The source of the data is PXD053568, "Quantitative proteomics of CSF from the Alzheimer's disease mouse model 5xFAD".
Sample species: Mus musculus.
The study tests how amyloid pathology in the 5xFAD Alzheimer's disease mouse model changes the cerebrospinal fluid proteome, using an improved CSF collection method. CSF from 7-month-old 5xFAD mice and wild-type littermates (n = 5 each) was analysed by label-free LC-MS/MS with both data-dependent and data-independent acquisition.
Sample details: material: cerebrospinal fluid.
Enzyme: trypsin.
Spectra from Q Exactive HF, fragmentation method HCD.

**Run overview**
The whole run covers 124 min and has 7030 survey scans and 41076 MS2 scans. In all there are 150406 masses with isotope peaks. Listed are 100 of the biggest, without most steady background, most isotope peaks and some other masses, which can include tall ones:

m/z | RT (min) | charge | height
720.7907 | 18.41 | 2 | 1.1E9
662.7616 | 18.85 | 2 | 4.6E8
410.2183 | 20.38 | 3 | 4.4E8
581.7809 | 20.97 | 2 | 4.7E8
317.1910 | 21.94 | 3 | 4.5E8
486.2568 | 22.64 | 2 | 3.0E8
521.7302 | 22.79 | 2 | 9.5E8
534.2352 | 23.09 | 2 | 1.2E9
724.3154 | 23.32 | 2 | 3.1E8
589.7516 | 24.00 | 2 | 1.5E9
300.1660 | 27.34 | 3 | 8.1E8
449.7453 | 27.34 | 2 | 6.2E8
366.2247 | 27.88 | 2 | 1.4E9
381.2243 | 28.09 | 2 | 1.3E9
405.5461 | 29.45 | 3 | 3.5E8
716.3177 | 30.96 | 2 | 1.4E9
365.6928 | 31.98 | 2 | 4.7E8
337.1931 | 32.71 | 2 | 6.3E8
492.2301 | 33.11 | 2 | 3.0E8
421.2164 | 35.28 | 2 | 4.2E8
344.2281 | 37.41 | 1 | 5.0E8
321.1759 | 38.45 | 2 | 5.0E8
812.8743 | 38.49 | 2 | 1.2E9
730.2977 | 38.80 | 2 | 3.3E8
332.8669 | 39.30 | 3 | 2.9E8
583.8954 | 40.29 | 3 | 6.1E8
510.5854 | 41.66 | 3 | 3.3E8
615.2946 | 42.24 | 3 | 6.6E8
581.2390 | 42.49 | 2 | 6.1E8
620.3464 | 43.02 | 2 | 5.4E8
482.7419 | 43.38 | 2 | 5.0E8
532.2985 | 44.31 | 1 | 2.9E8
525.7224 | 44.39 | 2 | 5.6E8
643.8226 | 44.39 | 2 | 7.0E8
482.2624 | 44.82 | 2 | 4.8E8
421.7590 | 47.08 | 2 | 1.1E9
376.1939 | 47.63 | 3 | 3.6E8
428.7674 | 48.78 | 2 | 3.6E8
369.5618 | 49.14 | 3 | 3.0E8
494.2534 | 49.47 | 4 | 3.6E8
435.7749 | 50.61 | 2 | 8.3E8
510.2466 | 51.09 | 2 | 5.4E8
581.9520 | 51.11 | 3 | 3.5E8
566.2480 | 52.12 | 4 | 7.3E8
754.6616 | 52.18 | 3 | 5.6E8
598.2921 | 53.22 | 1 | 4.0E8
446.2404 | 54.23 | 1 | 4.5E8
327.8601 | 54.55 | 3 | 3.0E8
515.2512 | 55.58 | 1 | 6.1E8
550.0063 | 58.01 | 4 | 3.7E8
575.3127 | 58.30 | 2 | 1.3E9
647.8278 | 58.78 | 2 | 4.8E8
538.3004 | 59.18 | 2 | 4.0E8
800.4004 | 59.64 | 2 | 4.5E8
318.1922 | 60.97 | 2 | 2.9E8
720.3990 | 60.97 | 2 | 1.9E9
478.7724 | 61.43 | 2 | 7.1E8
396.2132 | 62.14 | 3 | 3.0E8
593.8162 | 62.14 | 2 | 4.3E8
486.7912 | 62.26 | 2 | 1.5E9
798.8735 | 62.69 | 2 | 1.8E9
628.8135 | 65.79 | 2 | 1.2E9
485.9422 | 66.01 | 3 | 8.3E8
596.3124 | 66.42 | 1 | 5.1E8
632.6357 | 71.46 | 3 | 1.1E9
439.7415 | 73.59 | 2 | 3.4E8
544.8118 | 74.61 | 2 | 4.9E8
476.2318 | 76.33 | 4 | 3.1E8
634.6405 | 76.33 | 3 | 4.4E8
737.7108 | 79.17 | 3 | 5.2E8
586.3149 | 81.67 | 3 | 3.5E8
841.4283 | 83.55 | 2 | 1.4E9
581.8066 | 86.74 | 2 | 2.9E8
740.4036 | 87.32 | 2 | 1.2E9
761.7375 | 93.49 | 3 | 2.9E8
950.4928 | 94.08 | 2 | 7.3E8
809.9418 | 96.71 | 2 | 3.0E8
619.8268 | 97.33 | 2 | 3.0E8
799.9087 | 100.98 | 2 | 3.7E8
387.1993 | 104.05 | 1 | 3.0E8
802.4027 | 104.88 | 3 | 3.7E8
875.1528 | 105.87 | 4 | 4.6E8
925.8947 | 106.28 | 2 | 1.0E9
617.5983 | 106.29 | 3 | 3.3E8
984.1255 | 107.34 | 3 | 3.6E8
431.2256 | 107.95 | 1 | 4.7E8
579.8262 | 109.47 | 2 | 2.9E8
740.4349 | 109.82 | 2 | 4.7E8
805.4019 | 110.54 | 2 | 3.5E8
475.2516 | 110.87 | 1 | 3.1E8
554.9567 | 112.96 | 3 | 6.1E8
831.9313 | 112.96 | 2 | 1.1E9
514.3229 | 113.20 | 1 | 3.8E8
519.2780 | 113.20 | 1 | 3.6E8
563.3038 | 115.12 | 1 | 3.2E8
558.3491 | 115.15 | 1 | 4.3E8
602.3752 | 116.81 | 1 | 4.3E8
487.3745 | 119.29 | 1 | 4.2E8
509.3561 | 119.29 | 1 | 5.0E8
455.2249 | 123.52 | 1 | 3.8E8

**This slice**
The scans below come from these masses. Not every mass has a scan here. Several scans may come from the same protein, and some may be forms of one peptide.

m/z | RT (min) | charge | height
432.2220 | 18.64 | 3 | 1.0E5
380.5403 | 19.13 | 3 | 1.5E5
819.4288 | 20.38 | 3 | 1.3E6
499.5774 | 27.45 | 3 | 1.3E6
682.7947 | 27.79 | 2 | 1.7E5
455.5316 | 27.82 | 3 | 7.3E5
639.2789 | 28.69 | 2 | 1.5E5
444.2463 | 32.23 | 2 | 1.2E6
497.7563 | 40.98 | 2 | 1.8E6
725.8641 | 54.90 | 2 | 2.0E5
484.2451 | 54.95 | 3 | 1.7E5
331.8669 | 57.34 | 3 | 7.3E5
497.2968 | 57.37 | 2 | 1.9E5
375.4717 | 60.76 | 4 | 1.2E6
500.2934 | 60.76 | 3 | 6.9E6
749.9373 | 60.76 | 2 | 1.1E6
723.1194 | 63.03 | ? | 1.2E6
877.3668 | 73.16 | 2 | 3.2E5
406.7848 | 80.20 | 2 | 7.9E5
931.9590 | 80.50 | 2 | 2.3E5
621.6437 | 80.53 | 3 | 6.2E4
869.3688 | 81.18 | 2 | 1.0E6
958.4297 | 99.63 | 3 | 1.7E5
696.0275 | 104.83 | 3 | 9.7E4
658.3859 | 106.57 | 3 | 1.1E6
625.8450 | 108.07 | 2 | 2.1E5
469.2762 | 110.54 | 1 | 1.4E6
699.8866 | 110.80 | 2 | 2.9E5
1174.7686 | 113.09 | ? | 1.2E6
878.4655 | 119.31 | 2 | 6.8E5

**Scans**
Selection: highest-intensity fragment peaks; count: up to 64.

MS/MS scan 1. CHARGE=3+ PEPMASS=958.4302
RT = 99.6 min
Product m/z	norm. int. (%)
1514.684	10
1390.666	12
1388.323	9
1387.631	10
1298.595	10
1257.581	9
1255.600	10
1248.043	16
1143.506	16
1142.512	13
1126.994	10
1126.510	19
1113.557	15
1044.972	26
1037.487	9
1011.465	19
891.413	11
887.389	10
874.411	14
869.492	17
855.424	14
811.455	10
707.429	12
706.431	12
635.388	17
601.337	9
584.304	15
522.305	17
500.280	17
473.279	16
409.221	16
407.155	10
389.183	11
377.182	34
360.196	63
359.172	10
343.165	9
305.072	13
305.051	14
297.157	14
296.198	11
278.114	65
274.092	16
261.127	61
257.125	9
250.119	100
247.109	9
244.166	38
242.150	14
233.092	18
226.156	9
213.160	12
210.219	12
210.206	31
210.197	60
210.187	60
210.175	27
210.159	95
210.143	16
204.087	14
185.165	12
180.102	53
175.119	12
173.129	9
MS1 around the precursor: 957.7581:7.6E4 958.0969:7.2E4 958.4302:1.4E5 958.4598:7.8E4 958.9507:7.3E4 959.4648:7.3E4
Annotation: 244.166 = y2, 500.280 = y4, 874.411 = y7, 1011.465 = y8, 1142.512 = y9, 1255.600 = y10, 1514.684 = y12, 887.389 = y14++, 1044.972 = y17++, 1126.510 = y18++, 1248.043 = y20++, 278.114 = b2, 377.182 = b3, 226.156 = y2-H2O, 359.172 = b3-H2O, 250.119 = a2, 343.165 = int(VDQ), 407.155 = int(DQY), 1143.506 = y9 M+1
Best candidate: NYVDQYSEVC[+57.0215]VQMLMHMQDQQPK via the M+2 peak
Certainty: 99%

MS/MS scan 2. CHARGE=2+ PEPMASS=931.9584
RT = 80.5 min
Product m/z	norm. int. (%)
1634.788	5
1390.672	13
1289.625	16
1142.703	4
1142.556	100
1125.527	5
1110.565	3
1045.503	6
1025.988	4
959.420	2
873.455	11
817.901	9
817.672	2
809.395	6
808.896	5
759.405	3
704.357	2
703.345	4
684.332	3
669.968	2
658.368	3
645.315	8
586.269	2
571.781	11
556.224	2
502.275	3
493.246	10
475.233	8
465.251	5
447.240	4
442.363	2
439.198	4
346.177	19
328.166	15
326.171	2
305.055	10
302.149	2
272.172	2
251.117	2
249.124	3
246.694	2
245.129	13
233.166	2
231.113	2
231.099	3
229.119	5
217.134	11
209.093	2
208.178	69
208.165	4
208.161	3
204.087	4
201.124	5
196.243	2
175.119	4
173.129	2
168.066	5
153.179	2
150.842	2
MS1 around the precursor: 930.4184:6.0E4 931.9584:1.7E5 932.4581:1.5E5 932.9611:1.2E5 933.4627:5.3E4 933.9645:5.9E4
Annotation: 175.119 = y1, 502.275 = y4, 658.368 = y6, 759.405 = y7, 873.455 = y8, 1045.503 = y10, 1142.556 = y11, 571.781 = y11++, 1289.625 = y12, 645.315 = y12++, 1390.672 = y13, 1634.788 = y15, 817.901 = y15++, 229.119 = b2, 326.171 = b3, 1125.527 = y11-NH3, 808.896 = y15-H2O++, 809.395 = y15-NH3++, 703.345 = b6-H2O, 201.124 = a2, 217.134 = int(PF-CO), 231.113 = int(FT-H2O), 245.129 = int(PF), 249.124 = int(FT), 302.149 = int(FPG), 328.166 = int(PFT-H2O), 346.177 = int(PFT), 493.246 = int(PFTF)
Best candidate: VEPFTFPGDNTGVNNVR
Certainty: 99%

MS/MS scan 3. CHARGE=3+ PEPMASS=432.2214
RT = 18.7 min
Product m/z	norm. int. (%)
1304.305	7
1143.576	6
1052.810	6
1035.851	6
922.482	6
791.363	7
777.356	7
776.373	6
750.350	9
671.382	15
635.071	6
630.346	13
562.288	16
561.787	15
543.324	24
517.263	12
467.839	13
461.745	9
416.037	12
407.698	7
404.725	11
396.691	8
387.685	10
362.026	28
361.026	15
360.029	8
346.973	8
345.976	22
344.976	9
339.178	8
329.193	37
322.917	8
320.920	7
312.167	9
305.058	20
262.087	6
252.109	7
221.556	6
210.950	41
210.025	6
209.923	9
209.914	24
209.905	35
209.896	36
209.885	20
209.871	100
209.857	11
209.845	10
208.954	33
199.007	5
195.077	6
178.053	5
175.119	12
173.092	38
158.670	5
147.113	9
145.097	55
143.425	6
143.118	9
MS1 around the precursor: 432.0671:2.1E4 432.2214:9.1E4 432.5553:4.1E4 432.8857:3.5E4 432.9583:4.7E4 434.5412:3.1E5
Annotation: 175.119 = y1, 329.193 = y3, 543.324 = y5, 671.382 = y6, 404.725 = y7++, 922.482 = y9, 461.745 = y9++, 561.787 = y11++, 173.092 = b2, 312.167 = y3-NH3, 517.263 = y10-H2O++, 145.097 = a2, 252.109 = int(GGH), 562.288 = y11++ M+1
Best candidate: TAAEGGHQTIPGR
Certainty: 95%

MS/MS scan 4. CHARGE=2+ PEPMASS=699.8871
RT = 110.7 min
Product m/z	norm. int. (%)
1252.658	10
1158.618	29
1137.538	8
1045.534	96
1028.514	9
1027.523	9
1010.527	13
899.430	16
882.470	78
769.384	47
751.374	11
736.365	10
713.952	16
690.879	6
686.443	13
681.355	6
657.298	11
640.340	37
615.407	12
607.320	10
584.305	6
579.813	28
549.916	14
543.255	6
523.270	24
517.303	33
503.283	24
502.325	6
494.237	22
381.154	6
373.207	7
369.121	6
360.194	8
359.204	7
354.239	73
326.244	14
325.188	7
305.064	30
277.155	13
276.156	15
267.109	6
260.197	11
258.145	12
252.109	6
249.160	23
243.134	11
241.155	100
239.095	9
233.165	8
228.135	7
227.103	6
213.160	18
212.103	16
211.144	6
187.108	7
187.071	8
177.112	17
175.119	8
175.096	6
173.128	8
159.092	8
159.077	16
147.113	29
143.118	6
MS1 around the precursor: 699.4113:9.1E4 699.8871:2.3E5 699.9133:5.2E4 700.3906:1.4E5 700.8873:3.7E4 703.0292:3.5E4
Annotation: 147.113 = y1, 276.156 = y2, 503.283 = y4, 640.340 = y5, 769.384 = y6, 882.470 = y7, 1045.534 = y8, 523.270 = y8++, 1158.618 = y9, 579.813 = y9++, 241.155 = b2, 354.239 = b3, 517.303 = b4, 1010.527 = b8, 1252.658 = b10, 258.145 = y2-H2O, 751.374 = y6-H2O, 1027.523 = y8-H2O, 1028.514 = y8-NH3, 213.160 = a2, 326.244 = a3, 690.879 = p-H2O++, 228.135 = int(NL), 243.134 = int(LE), 249.160 = int(LY-CO), 252.109 = int(HN), 267.109 = int(EH), 277.155 = int(LY), 381.154 = int(EHN), 494.237 = int(LEHN), 543.255 = int(YLEH)
Best candidate: [+27.9949]-LVLYLEHNLEK
Certainty: 90%

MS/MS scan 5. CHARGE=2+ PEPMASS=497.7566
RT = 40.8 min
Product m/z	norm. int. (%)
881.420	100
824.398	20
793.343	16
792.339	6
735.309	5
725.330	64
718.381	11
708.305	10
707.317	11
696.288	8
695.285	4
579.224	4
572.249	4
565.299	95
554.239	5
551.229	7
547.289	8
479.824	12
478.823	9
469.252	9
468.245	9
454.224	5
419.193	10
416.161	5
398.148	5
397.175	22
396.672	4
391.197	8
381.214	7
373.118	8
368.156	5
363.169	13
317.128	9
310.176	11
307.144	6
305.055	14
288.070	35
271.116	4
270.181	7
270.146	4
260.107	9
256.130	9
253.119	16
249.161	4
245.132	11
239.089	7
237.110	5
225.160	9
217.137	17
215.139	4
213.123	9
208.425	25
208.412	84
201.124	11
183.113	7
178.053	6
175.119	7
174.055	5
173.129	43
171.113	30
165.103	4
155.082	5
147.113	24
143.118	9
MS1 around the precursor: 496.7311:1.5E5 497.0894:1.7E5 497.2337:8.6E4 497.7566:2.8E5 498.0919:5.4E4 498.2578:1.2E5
Annotation: 147.113 = y1, 310.176 = y2, 381.214 = y3, 468.245 = y4, 565.299 = y5, 725.330 = y6, 363.169 = y6++, 824.398 = y7, 881.420 = y8, 171.113 = b2, 270.181 = b3, 547.289 = y5-H2O, 707.317 = y6-H2O, 708.305 = y6-NH3, 143.118 = a2, 256.130 = int(PSA), 260.107 = int(VC[+57.0215]), 317.128 = int(GVC[+57.0215]), 416.161 = int(C[+57.0215]PSA), 419.193 = int(PSAY)
Best candidate: IGVC[+57.0215]PSAYK
Certainty: 99%

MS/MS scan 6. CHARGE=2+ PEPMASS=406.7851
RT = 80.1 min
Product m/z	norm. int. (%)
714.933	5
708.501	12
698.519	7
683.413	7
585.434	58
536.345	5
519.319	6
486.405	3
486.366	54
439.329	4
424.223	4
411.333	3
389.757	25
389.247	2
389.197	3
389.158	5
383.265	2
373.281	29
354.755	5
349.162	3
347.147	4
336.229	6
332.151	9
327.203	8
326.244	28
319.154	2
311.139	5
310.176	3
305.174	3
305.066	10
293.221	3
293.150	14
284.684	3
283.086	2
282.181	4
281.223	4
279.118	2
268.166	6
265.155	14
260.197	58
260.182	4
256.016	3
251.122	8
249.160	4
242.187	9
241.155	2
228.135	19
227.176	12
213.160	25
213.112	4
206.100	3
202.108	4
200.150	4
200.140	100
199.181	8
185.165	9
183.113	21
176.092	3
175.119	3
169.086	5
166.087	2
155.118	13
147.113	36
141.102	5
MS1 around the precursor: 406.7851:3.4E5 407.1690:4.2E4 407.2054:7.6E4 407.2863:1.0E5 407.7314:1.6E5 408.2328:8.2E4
Annotation: 147.113 = y1, 260.197 = y2, 373.281 = y3, 486.366 = y4, 585.434 = y5, 293.221 = y5++, 698.519 = y6, 228.135 = b2, 327.203 = b3, 242.187 = y2-H2O, 310.176 = b3-NH3, 536.345 = b5-NH3, 200.140 = a2, 185.165 = int(LV-CO), 199.181 = int(LI-CO), 213.160 = int(LV), 227.176 = int(LI), 326.244 = int(LVL), 439.329 = int(LVLI)
Best candidate: NLVLILK
Certainty: 99%

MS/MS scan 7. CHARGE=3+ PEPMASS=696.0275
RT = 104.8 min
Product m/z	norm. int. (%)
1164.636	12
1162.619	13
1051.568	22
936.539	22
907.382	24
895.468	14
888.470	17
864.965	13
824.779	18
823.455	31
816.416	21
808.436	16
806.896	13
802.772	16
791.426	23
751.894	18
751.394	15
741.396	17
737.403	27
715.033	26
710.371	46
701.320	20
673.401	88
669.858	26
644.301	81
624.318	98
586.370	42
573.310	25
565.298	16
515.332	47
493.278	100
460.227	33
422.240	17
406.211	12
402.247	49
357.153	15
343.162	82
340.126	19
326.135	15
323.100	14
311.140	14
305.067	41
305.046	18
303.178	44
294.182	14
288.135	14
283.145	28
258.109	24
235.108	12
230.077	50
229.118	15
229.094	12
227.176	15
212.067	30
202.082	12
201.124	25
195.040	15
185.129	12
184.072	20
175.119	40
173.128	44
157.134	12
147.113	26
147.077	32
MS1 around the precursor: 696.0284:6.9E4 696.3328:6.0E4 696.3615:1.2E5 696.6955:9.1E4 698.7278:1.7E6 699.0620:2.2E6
Annotation: 175.119 = y1, 460.227 = y4, 573.310 = y5, 710.371 = y6, 823.455 = y7, 936.539 = y8, 1051.568 = y9, 669.858 = y12++, 751.394 = y13++, 230.077 = b2, 343.162 = b3, 212.067 = b2-H2O, 326.135 = b3-NH3, 202.082 = a2, 751.894 = y13++ M+1
Best candidate: NDLLEYSSLDLLHLGNNR
Certainty: 99%

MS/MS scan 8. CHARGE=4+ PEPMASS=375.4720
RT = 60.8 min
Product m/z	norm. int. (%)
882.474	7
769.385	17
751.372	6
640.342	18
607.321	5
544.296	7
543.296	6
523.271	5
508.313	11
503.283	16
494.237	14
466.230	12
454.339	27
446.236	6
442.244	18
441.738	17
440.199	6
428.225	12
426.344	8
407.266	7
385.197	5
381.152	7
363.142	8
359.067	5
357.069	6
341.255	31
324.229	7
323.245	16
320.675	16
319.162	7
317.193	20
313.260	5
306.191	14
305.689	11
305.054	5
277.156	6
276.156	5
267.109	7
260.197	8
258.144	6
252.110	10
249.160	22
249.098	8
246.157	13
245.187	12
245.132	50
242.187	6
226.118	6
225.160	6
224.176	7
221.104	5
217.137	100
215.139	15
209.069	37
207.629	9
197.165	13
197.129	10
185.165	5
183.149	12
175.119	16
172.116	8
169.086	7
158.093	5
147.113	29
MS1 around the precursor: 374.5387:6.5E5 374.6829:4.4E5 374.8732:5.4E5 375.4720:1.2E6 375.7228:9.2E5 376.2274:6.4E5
Compared with scan 4, this peptide measures about 100.10 Da heavier. The peaks in common include that scan's y1, y2, y4, y5, y6, y7 and y8++. Shifted by that mass: that scan's b2 to 341.255 (b3 here), b3 to 454.339 (b4 here).
Annotation: 147.113 = y1, 276.156 = y2, 503.283 = y4, 640.342 = y5, 320.675 = y5++, 769.385 = y6, 385.197 = y6++, 882.474 = y7, 441.738 = y7++, 523.271 = y8++, 242.187 = b2, 341.255 = b3, 454.339 = b4, 258.144 = y2-H2O, 751.372 = y6-H2O, 224.176 = b2-H2O, 225.160 = b2-NH3, 323.245 = b3-H2O, 324.229 = b3-NH3, 313.260 = a3, 426.344 = a4, 363.142 = int(EHN-H2O), 381.152 = int(EHN), 494.237 = int(LEHN), 442.244 = y7++ M+1
Best candidate: KLVLYLEHNLEK
Certainty: 99%

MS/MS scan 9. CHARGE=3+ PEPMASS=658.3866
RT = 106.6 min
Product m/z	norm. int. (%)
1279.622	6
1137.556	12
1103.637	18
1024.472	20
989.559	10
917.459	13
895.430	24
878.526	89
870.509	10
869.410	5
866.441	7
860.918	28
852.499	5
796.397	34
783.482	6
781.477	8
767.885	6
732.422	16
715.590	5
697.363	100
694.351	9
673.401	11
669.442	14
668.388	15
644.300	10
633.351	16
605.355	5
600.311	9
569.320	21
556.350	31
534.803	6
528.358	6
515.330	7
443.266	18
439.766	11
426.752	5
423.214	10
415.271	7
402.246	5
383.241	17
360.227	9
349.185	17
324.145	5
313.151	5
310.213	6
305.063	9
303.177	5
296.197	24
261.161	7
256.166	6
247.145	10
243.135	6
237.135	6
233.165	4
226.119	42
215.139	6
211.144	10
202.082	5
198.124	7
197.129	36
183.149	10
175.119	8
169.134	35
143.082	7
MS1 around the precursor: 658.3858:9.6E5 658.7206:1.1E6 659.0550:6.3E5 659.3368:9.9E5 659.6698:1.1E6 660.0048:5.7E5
Annotation: 383.241 = y3, 569.320 = y4, 668.388 = y5, 781.477 = y6, 878.526 = y7, 439.766 = y7++, 1103.637 = y9, 197.129 = b2, 296.197 = b3, 443.266 = b4, 556.350 = b5, 783.482 = b7, 870.509 = b8, 989.559 = y8-NH3, 852.499 = b8-H2O, 169.134 = a2, 415.271 = a4, 528.358 = a5, 310.213 = int(PLV), 313.151 = int(SPQ), 360.227 = int(VFL), 423.214 = int(VWH), 633.351 = int(PLVWH), 732.422 = int(PLVWHV)
Best candidate: PVVFLLNSPQPLVWHVK
Certainty: 99%

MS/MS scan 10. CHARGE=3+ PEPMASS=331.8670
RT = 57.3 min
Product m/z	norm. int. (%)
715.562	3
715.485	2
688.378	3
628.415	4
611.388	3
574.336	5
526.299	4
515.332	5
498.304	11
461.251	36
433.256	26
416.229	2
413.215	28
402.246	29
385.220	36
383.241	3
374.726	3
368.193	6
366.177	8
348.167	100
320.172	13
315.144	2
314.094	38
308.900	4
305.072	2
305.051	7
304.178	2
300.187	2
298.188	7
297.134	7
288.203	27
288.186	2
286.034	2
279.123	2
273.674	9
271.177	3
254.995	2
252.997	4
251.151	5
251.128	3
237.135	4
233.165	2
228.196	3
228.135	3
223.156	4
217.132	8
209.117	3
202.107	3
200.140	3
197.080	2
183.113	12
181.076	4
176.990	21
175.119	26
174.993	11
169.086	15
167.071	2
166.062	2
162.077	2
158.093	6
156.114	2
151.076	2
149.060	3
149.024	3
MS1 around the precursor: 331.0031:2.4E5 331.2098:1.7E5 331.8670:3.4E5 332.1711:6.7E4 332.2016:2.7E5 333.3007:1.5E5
Annotation: 175.119 = y1, 288.203 = y2, 402.246 = y3, 515.332 = y4, 628.415 = y5, 383.241 = y6++, 366.177 = b3, 158.093 = y1-NH3, 271.177 = y2-NH3, 385.220 = y3-NH3, 498.304 = y4-NH3, 611.388 = y5-NH3, 374.726 = y6-NH3++, 348.167 = b3-H2O, 461.251 = b4-H2O, 574.336 = b5-H2O, 688.378 = b6-H2O, 200.140 = int(LN-CO), 223.156 = int(HI-CO), 228.135 = int(LN), 237.135 = int(VH), 251.151 = int(HI)
Best candidate: EVHILNLR
Certainty: 99%

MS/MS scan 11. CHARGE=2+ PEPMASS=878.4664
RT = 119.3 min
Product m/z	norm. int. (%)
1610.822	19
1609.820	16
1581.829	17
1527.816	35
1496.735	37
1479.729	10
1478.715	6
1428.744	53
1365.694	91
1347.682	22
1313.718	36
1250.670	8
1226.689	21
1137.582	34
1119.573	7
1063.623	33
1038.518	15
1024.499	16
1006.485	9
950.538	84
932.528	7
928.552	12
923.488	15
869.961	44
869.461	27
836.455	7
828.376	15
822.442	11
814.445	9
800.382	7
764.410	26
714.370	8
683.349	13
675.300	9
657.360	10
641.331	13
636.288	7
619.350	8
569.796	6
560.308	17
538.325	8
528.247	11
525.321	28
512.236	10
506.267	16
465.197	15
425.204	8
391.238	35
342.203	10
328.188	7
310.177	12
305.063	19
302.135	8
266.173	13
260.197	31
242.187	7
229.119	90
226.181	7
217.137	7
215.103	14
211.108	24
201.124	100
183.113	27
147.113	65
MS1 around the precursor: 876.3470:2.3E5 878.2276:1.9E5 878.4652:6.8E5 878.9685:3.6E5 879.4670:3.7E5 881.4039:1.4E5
Annotation: no assignments
Best candidate: none found

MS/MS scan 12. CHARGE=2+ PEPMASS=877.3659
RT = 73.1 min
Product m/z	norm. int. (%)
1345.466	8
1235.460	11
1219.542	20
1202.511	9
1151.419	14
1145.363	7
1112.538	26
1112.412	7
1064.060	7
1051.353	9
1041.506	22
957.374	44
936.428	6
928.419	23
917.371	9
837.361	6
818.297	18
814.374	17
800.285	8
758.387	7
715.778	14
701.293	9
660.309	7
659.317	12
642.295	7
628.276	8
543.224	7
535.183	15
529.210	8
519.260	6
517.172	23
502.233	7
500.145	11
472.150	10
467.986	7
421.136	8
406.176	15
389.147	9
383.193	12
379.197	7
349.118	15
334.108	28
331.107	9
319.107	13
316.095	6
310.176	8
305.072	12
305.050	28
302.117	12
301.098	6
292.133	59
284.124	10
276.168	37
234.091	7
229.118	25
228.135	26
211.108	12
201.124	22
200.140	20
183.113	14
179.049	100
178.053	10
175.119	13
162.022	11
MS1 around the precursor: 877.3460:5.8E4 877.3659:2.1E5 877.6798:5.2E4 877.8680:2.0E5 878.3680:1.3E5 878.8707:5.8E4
Annotation: 179.049 = y1, 292.133 = y2, 406.176 = y3, 519.260 = y4, 837.361 = y7, 936.428 = y8, 1219.542 = y11, 334.108 = b3, 421.136 = b4, 535.183 = b5, 818.297 = b8, 917.371 = b9, 1235.460 = b12, 389.147 = y3-NH3, 502.233 = y4-NH3, 659.317 = y6-H2O, 660.309 = y6-NH3, 1202.511 = y11-NH3, 316.095 = b3-H2O, 517.172 = b5-H2O, 800.285 = b8-H2O, 284.124 = int(PGE), 301.098 = int(C[+57.0215]SA-H2O), 319.107 = int(C[+57.0215]SA), 331.107 = int(M[+15.9949]SN-H2O), 349.118 = int(M[+15.9949]SN), 383.193 = int(PGEV), 543.224 = int(PGEVC[+57.0215])
Best candidate: GEM[+15.9949]SNPGEVC[+57.0215]SALNLC[+57.0215]
Certainty: 99%

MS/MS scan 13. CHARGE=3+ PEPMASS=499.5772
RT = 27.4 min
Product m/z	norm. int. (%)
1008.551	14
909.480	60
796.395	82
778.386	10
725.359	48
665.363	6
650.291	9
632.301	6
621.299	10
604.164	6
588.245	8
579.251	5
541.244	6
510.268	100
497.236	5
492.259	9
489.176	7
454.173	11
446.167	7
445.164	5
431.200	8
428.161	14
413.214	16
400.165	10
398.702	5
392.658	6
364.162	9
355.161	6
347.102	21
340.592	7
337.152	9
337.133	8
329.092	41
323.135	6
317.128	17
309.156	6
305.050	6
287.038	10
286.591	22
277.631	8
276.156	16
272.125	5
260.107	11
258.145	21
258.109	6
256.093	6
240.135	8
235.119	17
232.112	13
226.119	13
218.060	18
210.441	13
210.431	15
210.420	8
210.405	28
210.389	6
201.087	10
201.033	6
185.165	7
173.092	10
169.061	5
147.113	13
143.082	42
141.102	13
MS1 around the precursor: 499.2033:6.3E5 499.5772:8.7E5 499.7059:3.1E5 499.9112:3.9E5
Annotation: 147.113 = y1, 276.156 = y2, 413.214 = y3, 510.268 = y4, 725.359 = y6, 796.395 = y7, 398.702 = y7++, 909.480 = y8, 1008.551 = y9, 143.082 = b2, 272.125 = b3, 489.176 = b5, 588.245 = b6, 258.145 = y2-H2O, 492.259 = y4-H2O, 621.299 = y5-NH3, 778.386 = y7-H2O, 173.092 = int(AE-CO), 201.087 = int(AE), 218.060 = int(GC[+57.0215]), 226.119 = int(QP), 232.112 = int(C[+57.0215]V-CO), 235.119 = int(PH), 258.109 = int(AEG), 260.107 = int(C[+57.0215]V), 317.128 = int(GC[+57.0215]V), 329.092 = int(EGC[+57.0215]-H2O), 347.102 = int(EGC[+57.0215]), 364.162 = int(PHE)
Best candidate: AAEGC[+57.0215]VLASQPHEK
Certainty: 99%

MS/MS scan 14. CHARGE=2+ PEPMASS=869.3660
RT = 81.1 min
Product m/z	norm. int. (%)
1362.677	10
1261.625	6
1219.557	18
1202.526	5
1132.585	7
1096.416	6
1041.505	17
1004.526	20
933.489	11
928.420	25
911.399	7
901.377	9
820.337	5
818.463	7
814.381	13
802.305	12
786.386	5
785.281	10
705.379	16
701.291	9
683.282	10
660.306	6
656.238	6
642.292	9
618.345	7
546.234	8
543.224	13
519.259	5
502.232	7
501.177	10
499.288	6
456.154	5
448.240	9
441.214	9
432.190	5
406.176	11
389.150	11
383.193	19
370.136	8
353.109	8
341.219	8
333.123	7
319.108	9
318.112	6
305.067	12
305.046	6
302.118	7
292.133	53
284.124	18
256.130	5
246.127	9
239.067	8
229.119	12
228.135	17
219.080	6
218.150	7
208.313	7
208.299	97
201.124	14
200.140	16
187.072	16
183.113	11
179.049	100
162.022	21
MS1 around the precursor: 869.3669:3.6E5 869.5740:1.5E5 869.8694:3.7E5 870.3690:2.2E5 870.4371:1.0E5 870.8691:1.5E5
Relative to scan 12, this peptide measures about 16.00 Da lighter. Shared peaks include that scan's y1, y2, y3, y4 and y11. Shifted by that mass: scan 12's b3 to 318.112, b8 to 802.305, b9 to 901.377.
Annotation: 179.049 = y1, 292.133 = y2, 406.176 = y3, 519.259 = y4, 1219.557 = y11, 187.072 = b2, 318.112 = b3, 802.305 = b8, 901.377 = b9, 389.150 = y3-NH3, 502.232 = y4-NH3, 660.306 = y6-NH3, 820.337 = y7-NH3, 1202.526 = y11-NH3, 501.177 = b5-H2O, 656.238 = b7-NH3, 785.281 = b8-NH3, 284.124 = int(PGE), 319.108 = int(C[+57.0215]SA), 333.123 = int(MSN), 341.219 = int(LNL), 383.193 = int(PGEV), 432.190 = int(C[+57.0215]SAL), 543.224 = int(PGEVC[+57.0215])
Best candidate: GEMSNPGEVC[+57.0215]SALNLC[+57.0215]
Certainty: 99%

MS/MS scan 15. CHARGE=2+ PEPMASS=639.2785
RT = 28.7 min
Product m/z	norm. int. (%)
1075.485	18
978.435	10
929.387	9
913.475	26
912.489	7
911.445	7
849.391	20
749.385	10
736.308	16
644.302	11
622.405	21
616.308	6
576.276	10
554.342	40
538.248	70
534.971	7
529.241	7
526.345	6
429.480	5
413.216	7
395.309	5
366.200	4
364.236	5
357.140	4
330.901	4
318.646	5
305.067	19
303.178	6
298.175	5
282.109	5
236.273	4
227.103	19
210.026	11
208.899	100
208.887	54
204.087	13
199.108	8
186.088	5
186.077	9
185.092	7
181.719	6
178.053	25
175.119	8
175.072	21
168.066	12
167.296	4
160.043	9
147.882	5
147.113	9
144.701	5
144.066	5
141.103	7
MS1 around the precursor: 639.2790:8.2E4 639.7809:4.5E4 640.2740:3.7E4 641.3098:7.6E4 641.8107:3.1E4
Annotation: 147.113 = y1, 576.276 = y4, 736.308 = y5, 849.391 = y6, 978.435 = y7, 1075.485 = y8, 538.248 = y8++, 529.241 = y8-H2O++, 282.109 = b3-H2O, 175.072 = a2
Best candidate: DSPEIC[+57.0215]HYEK
Certainty: 98%

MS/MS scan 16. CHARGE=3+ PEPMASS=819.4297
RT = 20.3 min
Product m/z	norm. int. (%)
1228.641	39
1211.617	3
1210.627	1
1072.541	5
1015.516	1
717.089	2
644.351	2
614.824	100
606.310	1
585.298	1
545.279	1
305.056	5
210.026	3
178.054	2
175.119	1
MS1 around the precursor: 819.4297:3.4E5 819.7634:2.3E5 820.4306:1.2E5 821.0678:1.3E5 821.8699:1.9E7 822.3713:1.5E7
Annotation: 175.119 = y1, 1072.541 = y21++, 1228.641 = p++
Best candidate: AVAAAAGDTASRVGVLGRAPC[+57.0215]AVC[+57.0215]R
Certainty: 25%

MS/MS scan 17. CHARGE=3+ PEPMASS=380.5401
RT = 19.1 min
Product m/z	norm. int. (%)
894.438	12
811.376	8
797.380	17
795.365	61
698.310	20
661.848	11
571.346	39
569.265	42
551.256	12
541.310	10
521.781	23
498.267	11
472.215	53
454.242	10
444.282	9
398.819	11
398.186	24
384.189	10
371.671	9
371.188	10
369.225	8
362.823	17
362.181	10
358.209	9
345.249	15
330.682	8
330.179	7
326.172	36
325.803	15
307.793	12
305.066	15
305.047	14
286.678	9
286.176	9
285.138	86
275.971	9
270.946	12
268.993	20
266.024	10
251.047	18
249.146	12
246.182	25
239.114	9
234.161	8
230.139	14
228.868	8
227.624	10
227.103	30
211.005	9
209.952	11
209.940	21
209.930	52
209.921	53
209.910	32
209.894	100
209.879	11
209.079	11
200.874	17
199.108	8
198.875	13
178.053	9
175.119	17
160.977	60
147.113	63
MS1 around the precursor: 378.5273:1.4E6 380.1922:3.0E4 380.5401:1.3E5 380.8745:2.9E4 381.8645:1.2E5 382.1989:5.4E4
Annotation: 147.113 = y1, 246.182 = y2, 345.249 = y3, 571.346 = y5, 286.176 = y5++, 521.781 = y9++, 454.242 = b4, 227.624 = b4++, 569.265 = b5, 285.138 = b5++, 795.365 = b7, 398.186 = b7++, 894.438 = b8, 551.256 = b5-H2O, 326.172 = int(PEV), 472.215 = int(ARED)
Best candidate: PAREDPEVVK
Certainty: 99%

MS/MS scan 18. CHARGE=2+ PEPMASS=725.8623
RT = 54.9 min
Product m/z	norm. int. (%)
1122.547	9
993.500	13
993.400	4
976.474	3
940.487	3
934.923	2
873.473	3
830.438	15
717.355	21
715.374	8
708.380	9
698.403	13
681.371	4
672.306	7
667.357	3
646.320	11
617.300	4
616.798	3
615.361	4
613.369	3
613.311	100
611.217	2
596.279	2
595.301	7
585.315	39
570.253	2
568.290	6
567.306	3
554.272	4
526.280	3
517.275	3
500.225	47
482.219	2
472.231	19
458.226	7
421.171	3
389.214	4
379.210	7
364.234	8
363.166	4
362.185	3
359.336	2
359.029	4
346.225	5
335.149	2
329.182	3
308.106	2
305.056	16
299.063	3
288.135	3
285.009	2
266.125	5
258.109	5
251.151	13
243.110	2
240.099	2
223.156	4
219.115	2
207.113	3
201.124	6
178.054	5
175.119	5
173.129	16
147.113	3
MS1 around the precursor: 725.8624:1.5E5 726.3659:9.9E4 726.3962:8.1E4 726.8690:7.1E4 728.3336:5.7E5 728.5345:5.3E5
Annotation: 147.113 = y1, 389.214 = y3, 517.275 = y4, 646.320 = y5, 717.355 = y6, 830.438 = y7, 993.500 = y8, 1122.547 = y9, 201.124 = b2, 329.182 = b3, 458.226 = b4, 976.474 = y8-NH3, 616.798 = y10-H2O++, 173.129 = a2, 421.171 = int(QEY), 617.300 = y10-H2O++ M+1
Best candidate: SLQEYLAEQNQK
Certainty: 99%

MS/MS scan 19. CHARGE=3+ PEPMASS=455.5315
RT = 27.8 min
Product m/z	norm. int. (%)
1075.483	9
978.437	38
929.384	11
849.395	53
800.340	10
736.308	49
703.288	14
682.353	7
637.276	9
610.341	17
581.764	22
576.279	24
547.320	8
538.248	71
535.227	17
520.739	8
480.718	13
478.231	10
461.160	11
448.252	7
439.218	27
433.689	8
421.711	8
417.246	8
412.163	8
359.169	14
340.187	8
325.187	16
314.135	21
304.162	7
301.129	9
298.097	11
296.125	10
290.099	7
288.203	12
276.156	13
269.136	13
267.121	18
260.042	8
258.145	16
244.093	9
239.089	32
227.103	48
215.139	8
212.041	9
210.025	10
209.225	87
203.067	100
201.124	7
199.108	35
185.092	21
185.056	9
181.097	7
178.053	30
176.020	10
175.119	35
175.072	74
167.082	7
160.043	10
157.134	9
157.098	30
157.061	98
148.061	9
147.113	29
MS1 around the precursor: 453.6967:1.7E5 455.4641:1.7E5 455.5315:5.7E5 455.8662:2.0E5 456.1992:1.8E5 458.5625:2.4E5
Against scan 15, the neutral mass is about 87.03 Da heavier. The peaks in common include scan 15's y1, y4, y5, y6, y7, y8 and y8++.
Annotation: 147.113 = y1, 276.156 = y2, 439.218 = y3, 576.279 = y4, 736.308 = y5, 849.395 = y6, 978.437 = y7, 1075.483 = y8, 538.248 = y8++, 359.169 = y8+++, 581.764 = y9++, 203.067 = b2, 290.099 = b3, 258.145 = y2-H2O, 480.718 = y7-H2O++, 185.056 = b2-H2O, 175.072 = a2, 157.098 = int(SP-CO), 167.082 = int(SP-H2O), 185.092 = int(SP), 199.108 = int(PE-CO), 227.103 = int(PE), 296.125 = int(SPE-H2O), 298.097 = int(C[+57.0215]H), 301.129 = int(HY), 314.135 = int(SPE), 340.187 = int(PEI), 461.160 = int(C[+57.0215]HY), 637.276 = int(PEIC[+57.0215]H), 800.340 = int(PEIC[+57.0215]HY)
Best candidate: SDSPEIC[+57.0215]HYEK
Certainty: 99%

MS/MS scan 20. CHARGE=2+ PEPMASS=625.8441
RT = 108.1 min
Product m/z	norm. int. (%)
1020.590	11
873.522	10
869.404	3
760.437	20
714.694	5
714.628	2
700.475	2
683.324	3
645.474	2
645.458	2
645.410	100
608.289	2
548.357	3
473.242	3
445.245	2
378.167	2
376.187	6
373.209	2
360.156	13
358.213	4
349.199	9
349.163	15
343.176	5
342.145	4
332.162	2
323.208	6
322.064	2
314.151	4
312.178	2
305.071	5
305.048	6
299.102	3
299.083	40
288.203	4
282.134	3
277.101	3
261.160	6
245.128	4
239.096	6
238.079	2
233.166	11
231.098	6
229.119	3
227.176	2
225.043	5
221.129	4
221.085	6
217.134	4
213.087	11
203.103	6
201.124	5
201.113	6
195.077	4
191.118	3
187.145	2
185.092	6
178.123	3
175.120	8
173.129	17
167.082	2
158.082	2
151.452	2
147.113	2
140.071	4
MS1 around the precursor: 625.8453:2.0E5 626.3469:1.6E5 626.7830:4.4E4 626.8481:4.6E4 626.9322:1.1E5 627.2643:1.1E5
Annotation: 175.120 = y1, 288.203 = y2, 548.357 = y4, 645.410 = y5, 323.208 = y5++, 760.437 = y6, 873.522 = y7, 1020.590 = y8, 231.098 = b2, 378.167 = b3, 213.087 = b2-H2O, 360.156 = b3-H2O, 473.242 = b4-H2O, 203.103 = a2, 201.124 = int(LD-CO), 217.134 = int(PF-CO), 227.176 = int(IL), 229.119 = int(LD), 233.166 = int(FL-CO), 245.128 = int(PF), 261.160 = int(FL), 358.213 = int(PFI), 376.187 = int(FLD)
Best candidate: ETFLDPFILR
Certainty: 99%

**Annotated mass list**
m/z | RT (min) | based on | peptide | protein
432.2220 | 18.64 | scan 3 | TAAEGGHQTIPGR | Ptprg
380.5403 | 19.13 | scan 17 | PAREDPEVVK | Tgfbr3
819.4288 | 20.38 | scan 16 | AVAAAAGDTASRVGVLGRAPC[+57.0215]AVC[+57.0215]R (only a guess) | -
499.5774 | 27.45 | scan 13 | AAEGC[+57.0215]VLASQPHEK | Tgfbr3
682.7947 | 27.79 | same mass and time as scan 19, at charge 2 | SDSPEIC[+57.0215]HYEK | Rgma
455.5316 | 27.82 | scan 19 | SDSPEIC[+57.0215]HYEK | Rgma
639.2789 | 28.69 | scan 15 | DSPEIC[+57.0215]HYEK | Rgma
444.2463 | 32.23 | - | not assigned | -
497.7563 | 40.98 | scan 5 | IGVC[+57.0215]PSAYK | Psap
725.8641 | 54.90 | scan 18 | SLQEYLAEQNQK | Psap
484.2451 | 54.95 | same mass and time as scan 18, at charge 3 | SLQEYLAEQNQK | Psap
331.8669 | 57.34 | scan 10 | EVHILNLR | Tgfbr3
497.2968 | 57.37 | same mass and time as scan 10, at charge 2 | EVHILNLR | Tgfbr3
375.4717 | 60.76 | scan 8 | KLVLYLEHNLEK | Psap
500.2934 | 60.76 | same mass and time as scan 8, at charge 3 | KLVLYLEHNLEK | Psap
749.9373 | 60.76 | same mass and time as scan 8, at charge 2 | KLVLYLEHNLEK | Psap
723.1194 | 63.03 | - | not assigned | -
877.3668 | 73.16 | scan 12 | GEM[+15.9949]SNPGEVC[+57.0215]SALNLC[+57.0215] | Psap
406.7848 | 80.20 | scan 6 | NLVLILK | Tgfbr3
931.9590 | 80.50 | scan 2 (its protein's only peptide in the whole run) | VEPFTFPGDNTGVNNVR | Vmo1 (rests on one peptide)
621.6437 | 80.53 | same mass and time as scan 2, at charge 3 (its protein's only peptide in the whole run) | VEPFTFPGDNTGVNNVR | Vmo1 (rests on one peptide)
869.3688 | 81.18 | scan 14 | GEMSNPGEVC[+57.0215]SALNLC[+57.0215] | Psap
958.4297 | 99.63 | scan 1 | NYVDQYSEVC[+57.0215]VQMLMHMQDQQPK via the M+2 peak | Psap
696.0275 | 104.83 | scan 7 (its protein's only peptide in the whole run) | NDLLEYSSLDLLHLGNNR | Slitrk2 (rests on one peptide)
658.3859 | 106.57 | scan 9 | PVVFLLNSPQPLVWHVK | Tgfbr3
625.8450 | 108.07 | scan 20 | ETFLDPFILR | Ptprg
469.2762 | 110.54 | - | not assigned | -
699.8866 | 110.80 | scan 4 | [+27.9949]-LVLYLEHNLEK | Psap
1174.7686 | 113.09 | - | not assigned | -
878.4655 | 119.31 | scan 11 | not assigned | -

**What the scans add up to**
- Scans 1, 4, 5, 8, 12, 14 and 18: 6 peptides of Prosaposin (Psap, Q61207). These scans cover residues 123-138, 140-151, 242-264, 447-458 and 512-520 of its 557 residues.
- Scans 3 and 20: 2 peptides of Receptor-type tyrosine-protein phosphatase gamma (Ptprg, Q05909). These scans cover residues 230-239 and 632-644 of its 1442 residues.
- Scans 6, 9, 10, 13 and 17: 5 peptides of Transforming growth factor beta receptor type 3 (Tgfbr3, O88393). These scans cover residues 65-72, 101-117, 219-232 and 260-276 of its 850 residues.
- Scans 15 and 19: 2 peptides of Repulsive guidance molecule A (Rgma, Q6PCX7). These scans cover residues 140-150 of its 454 residues.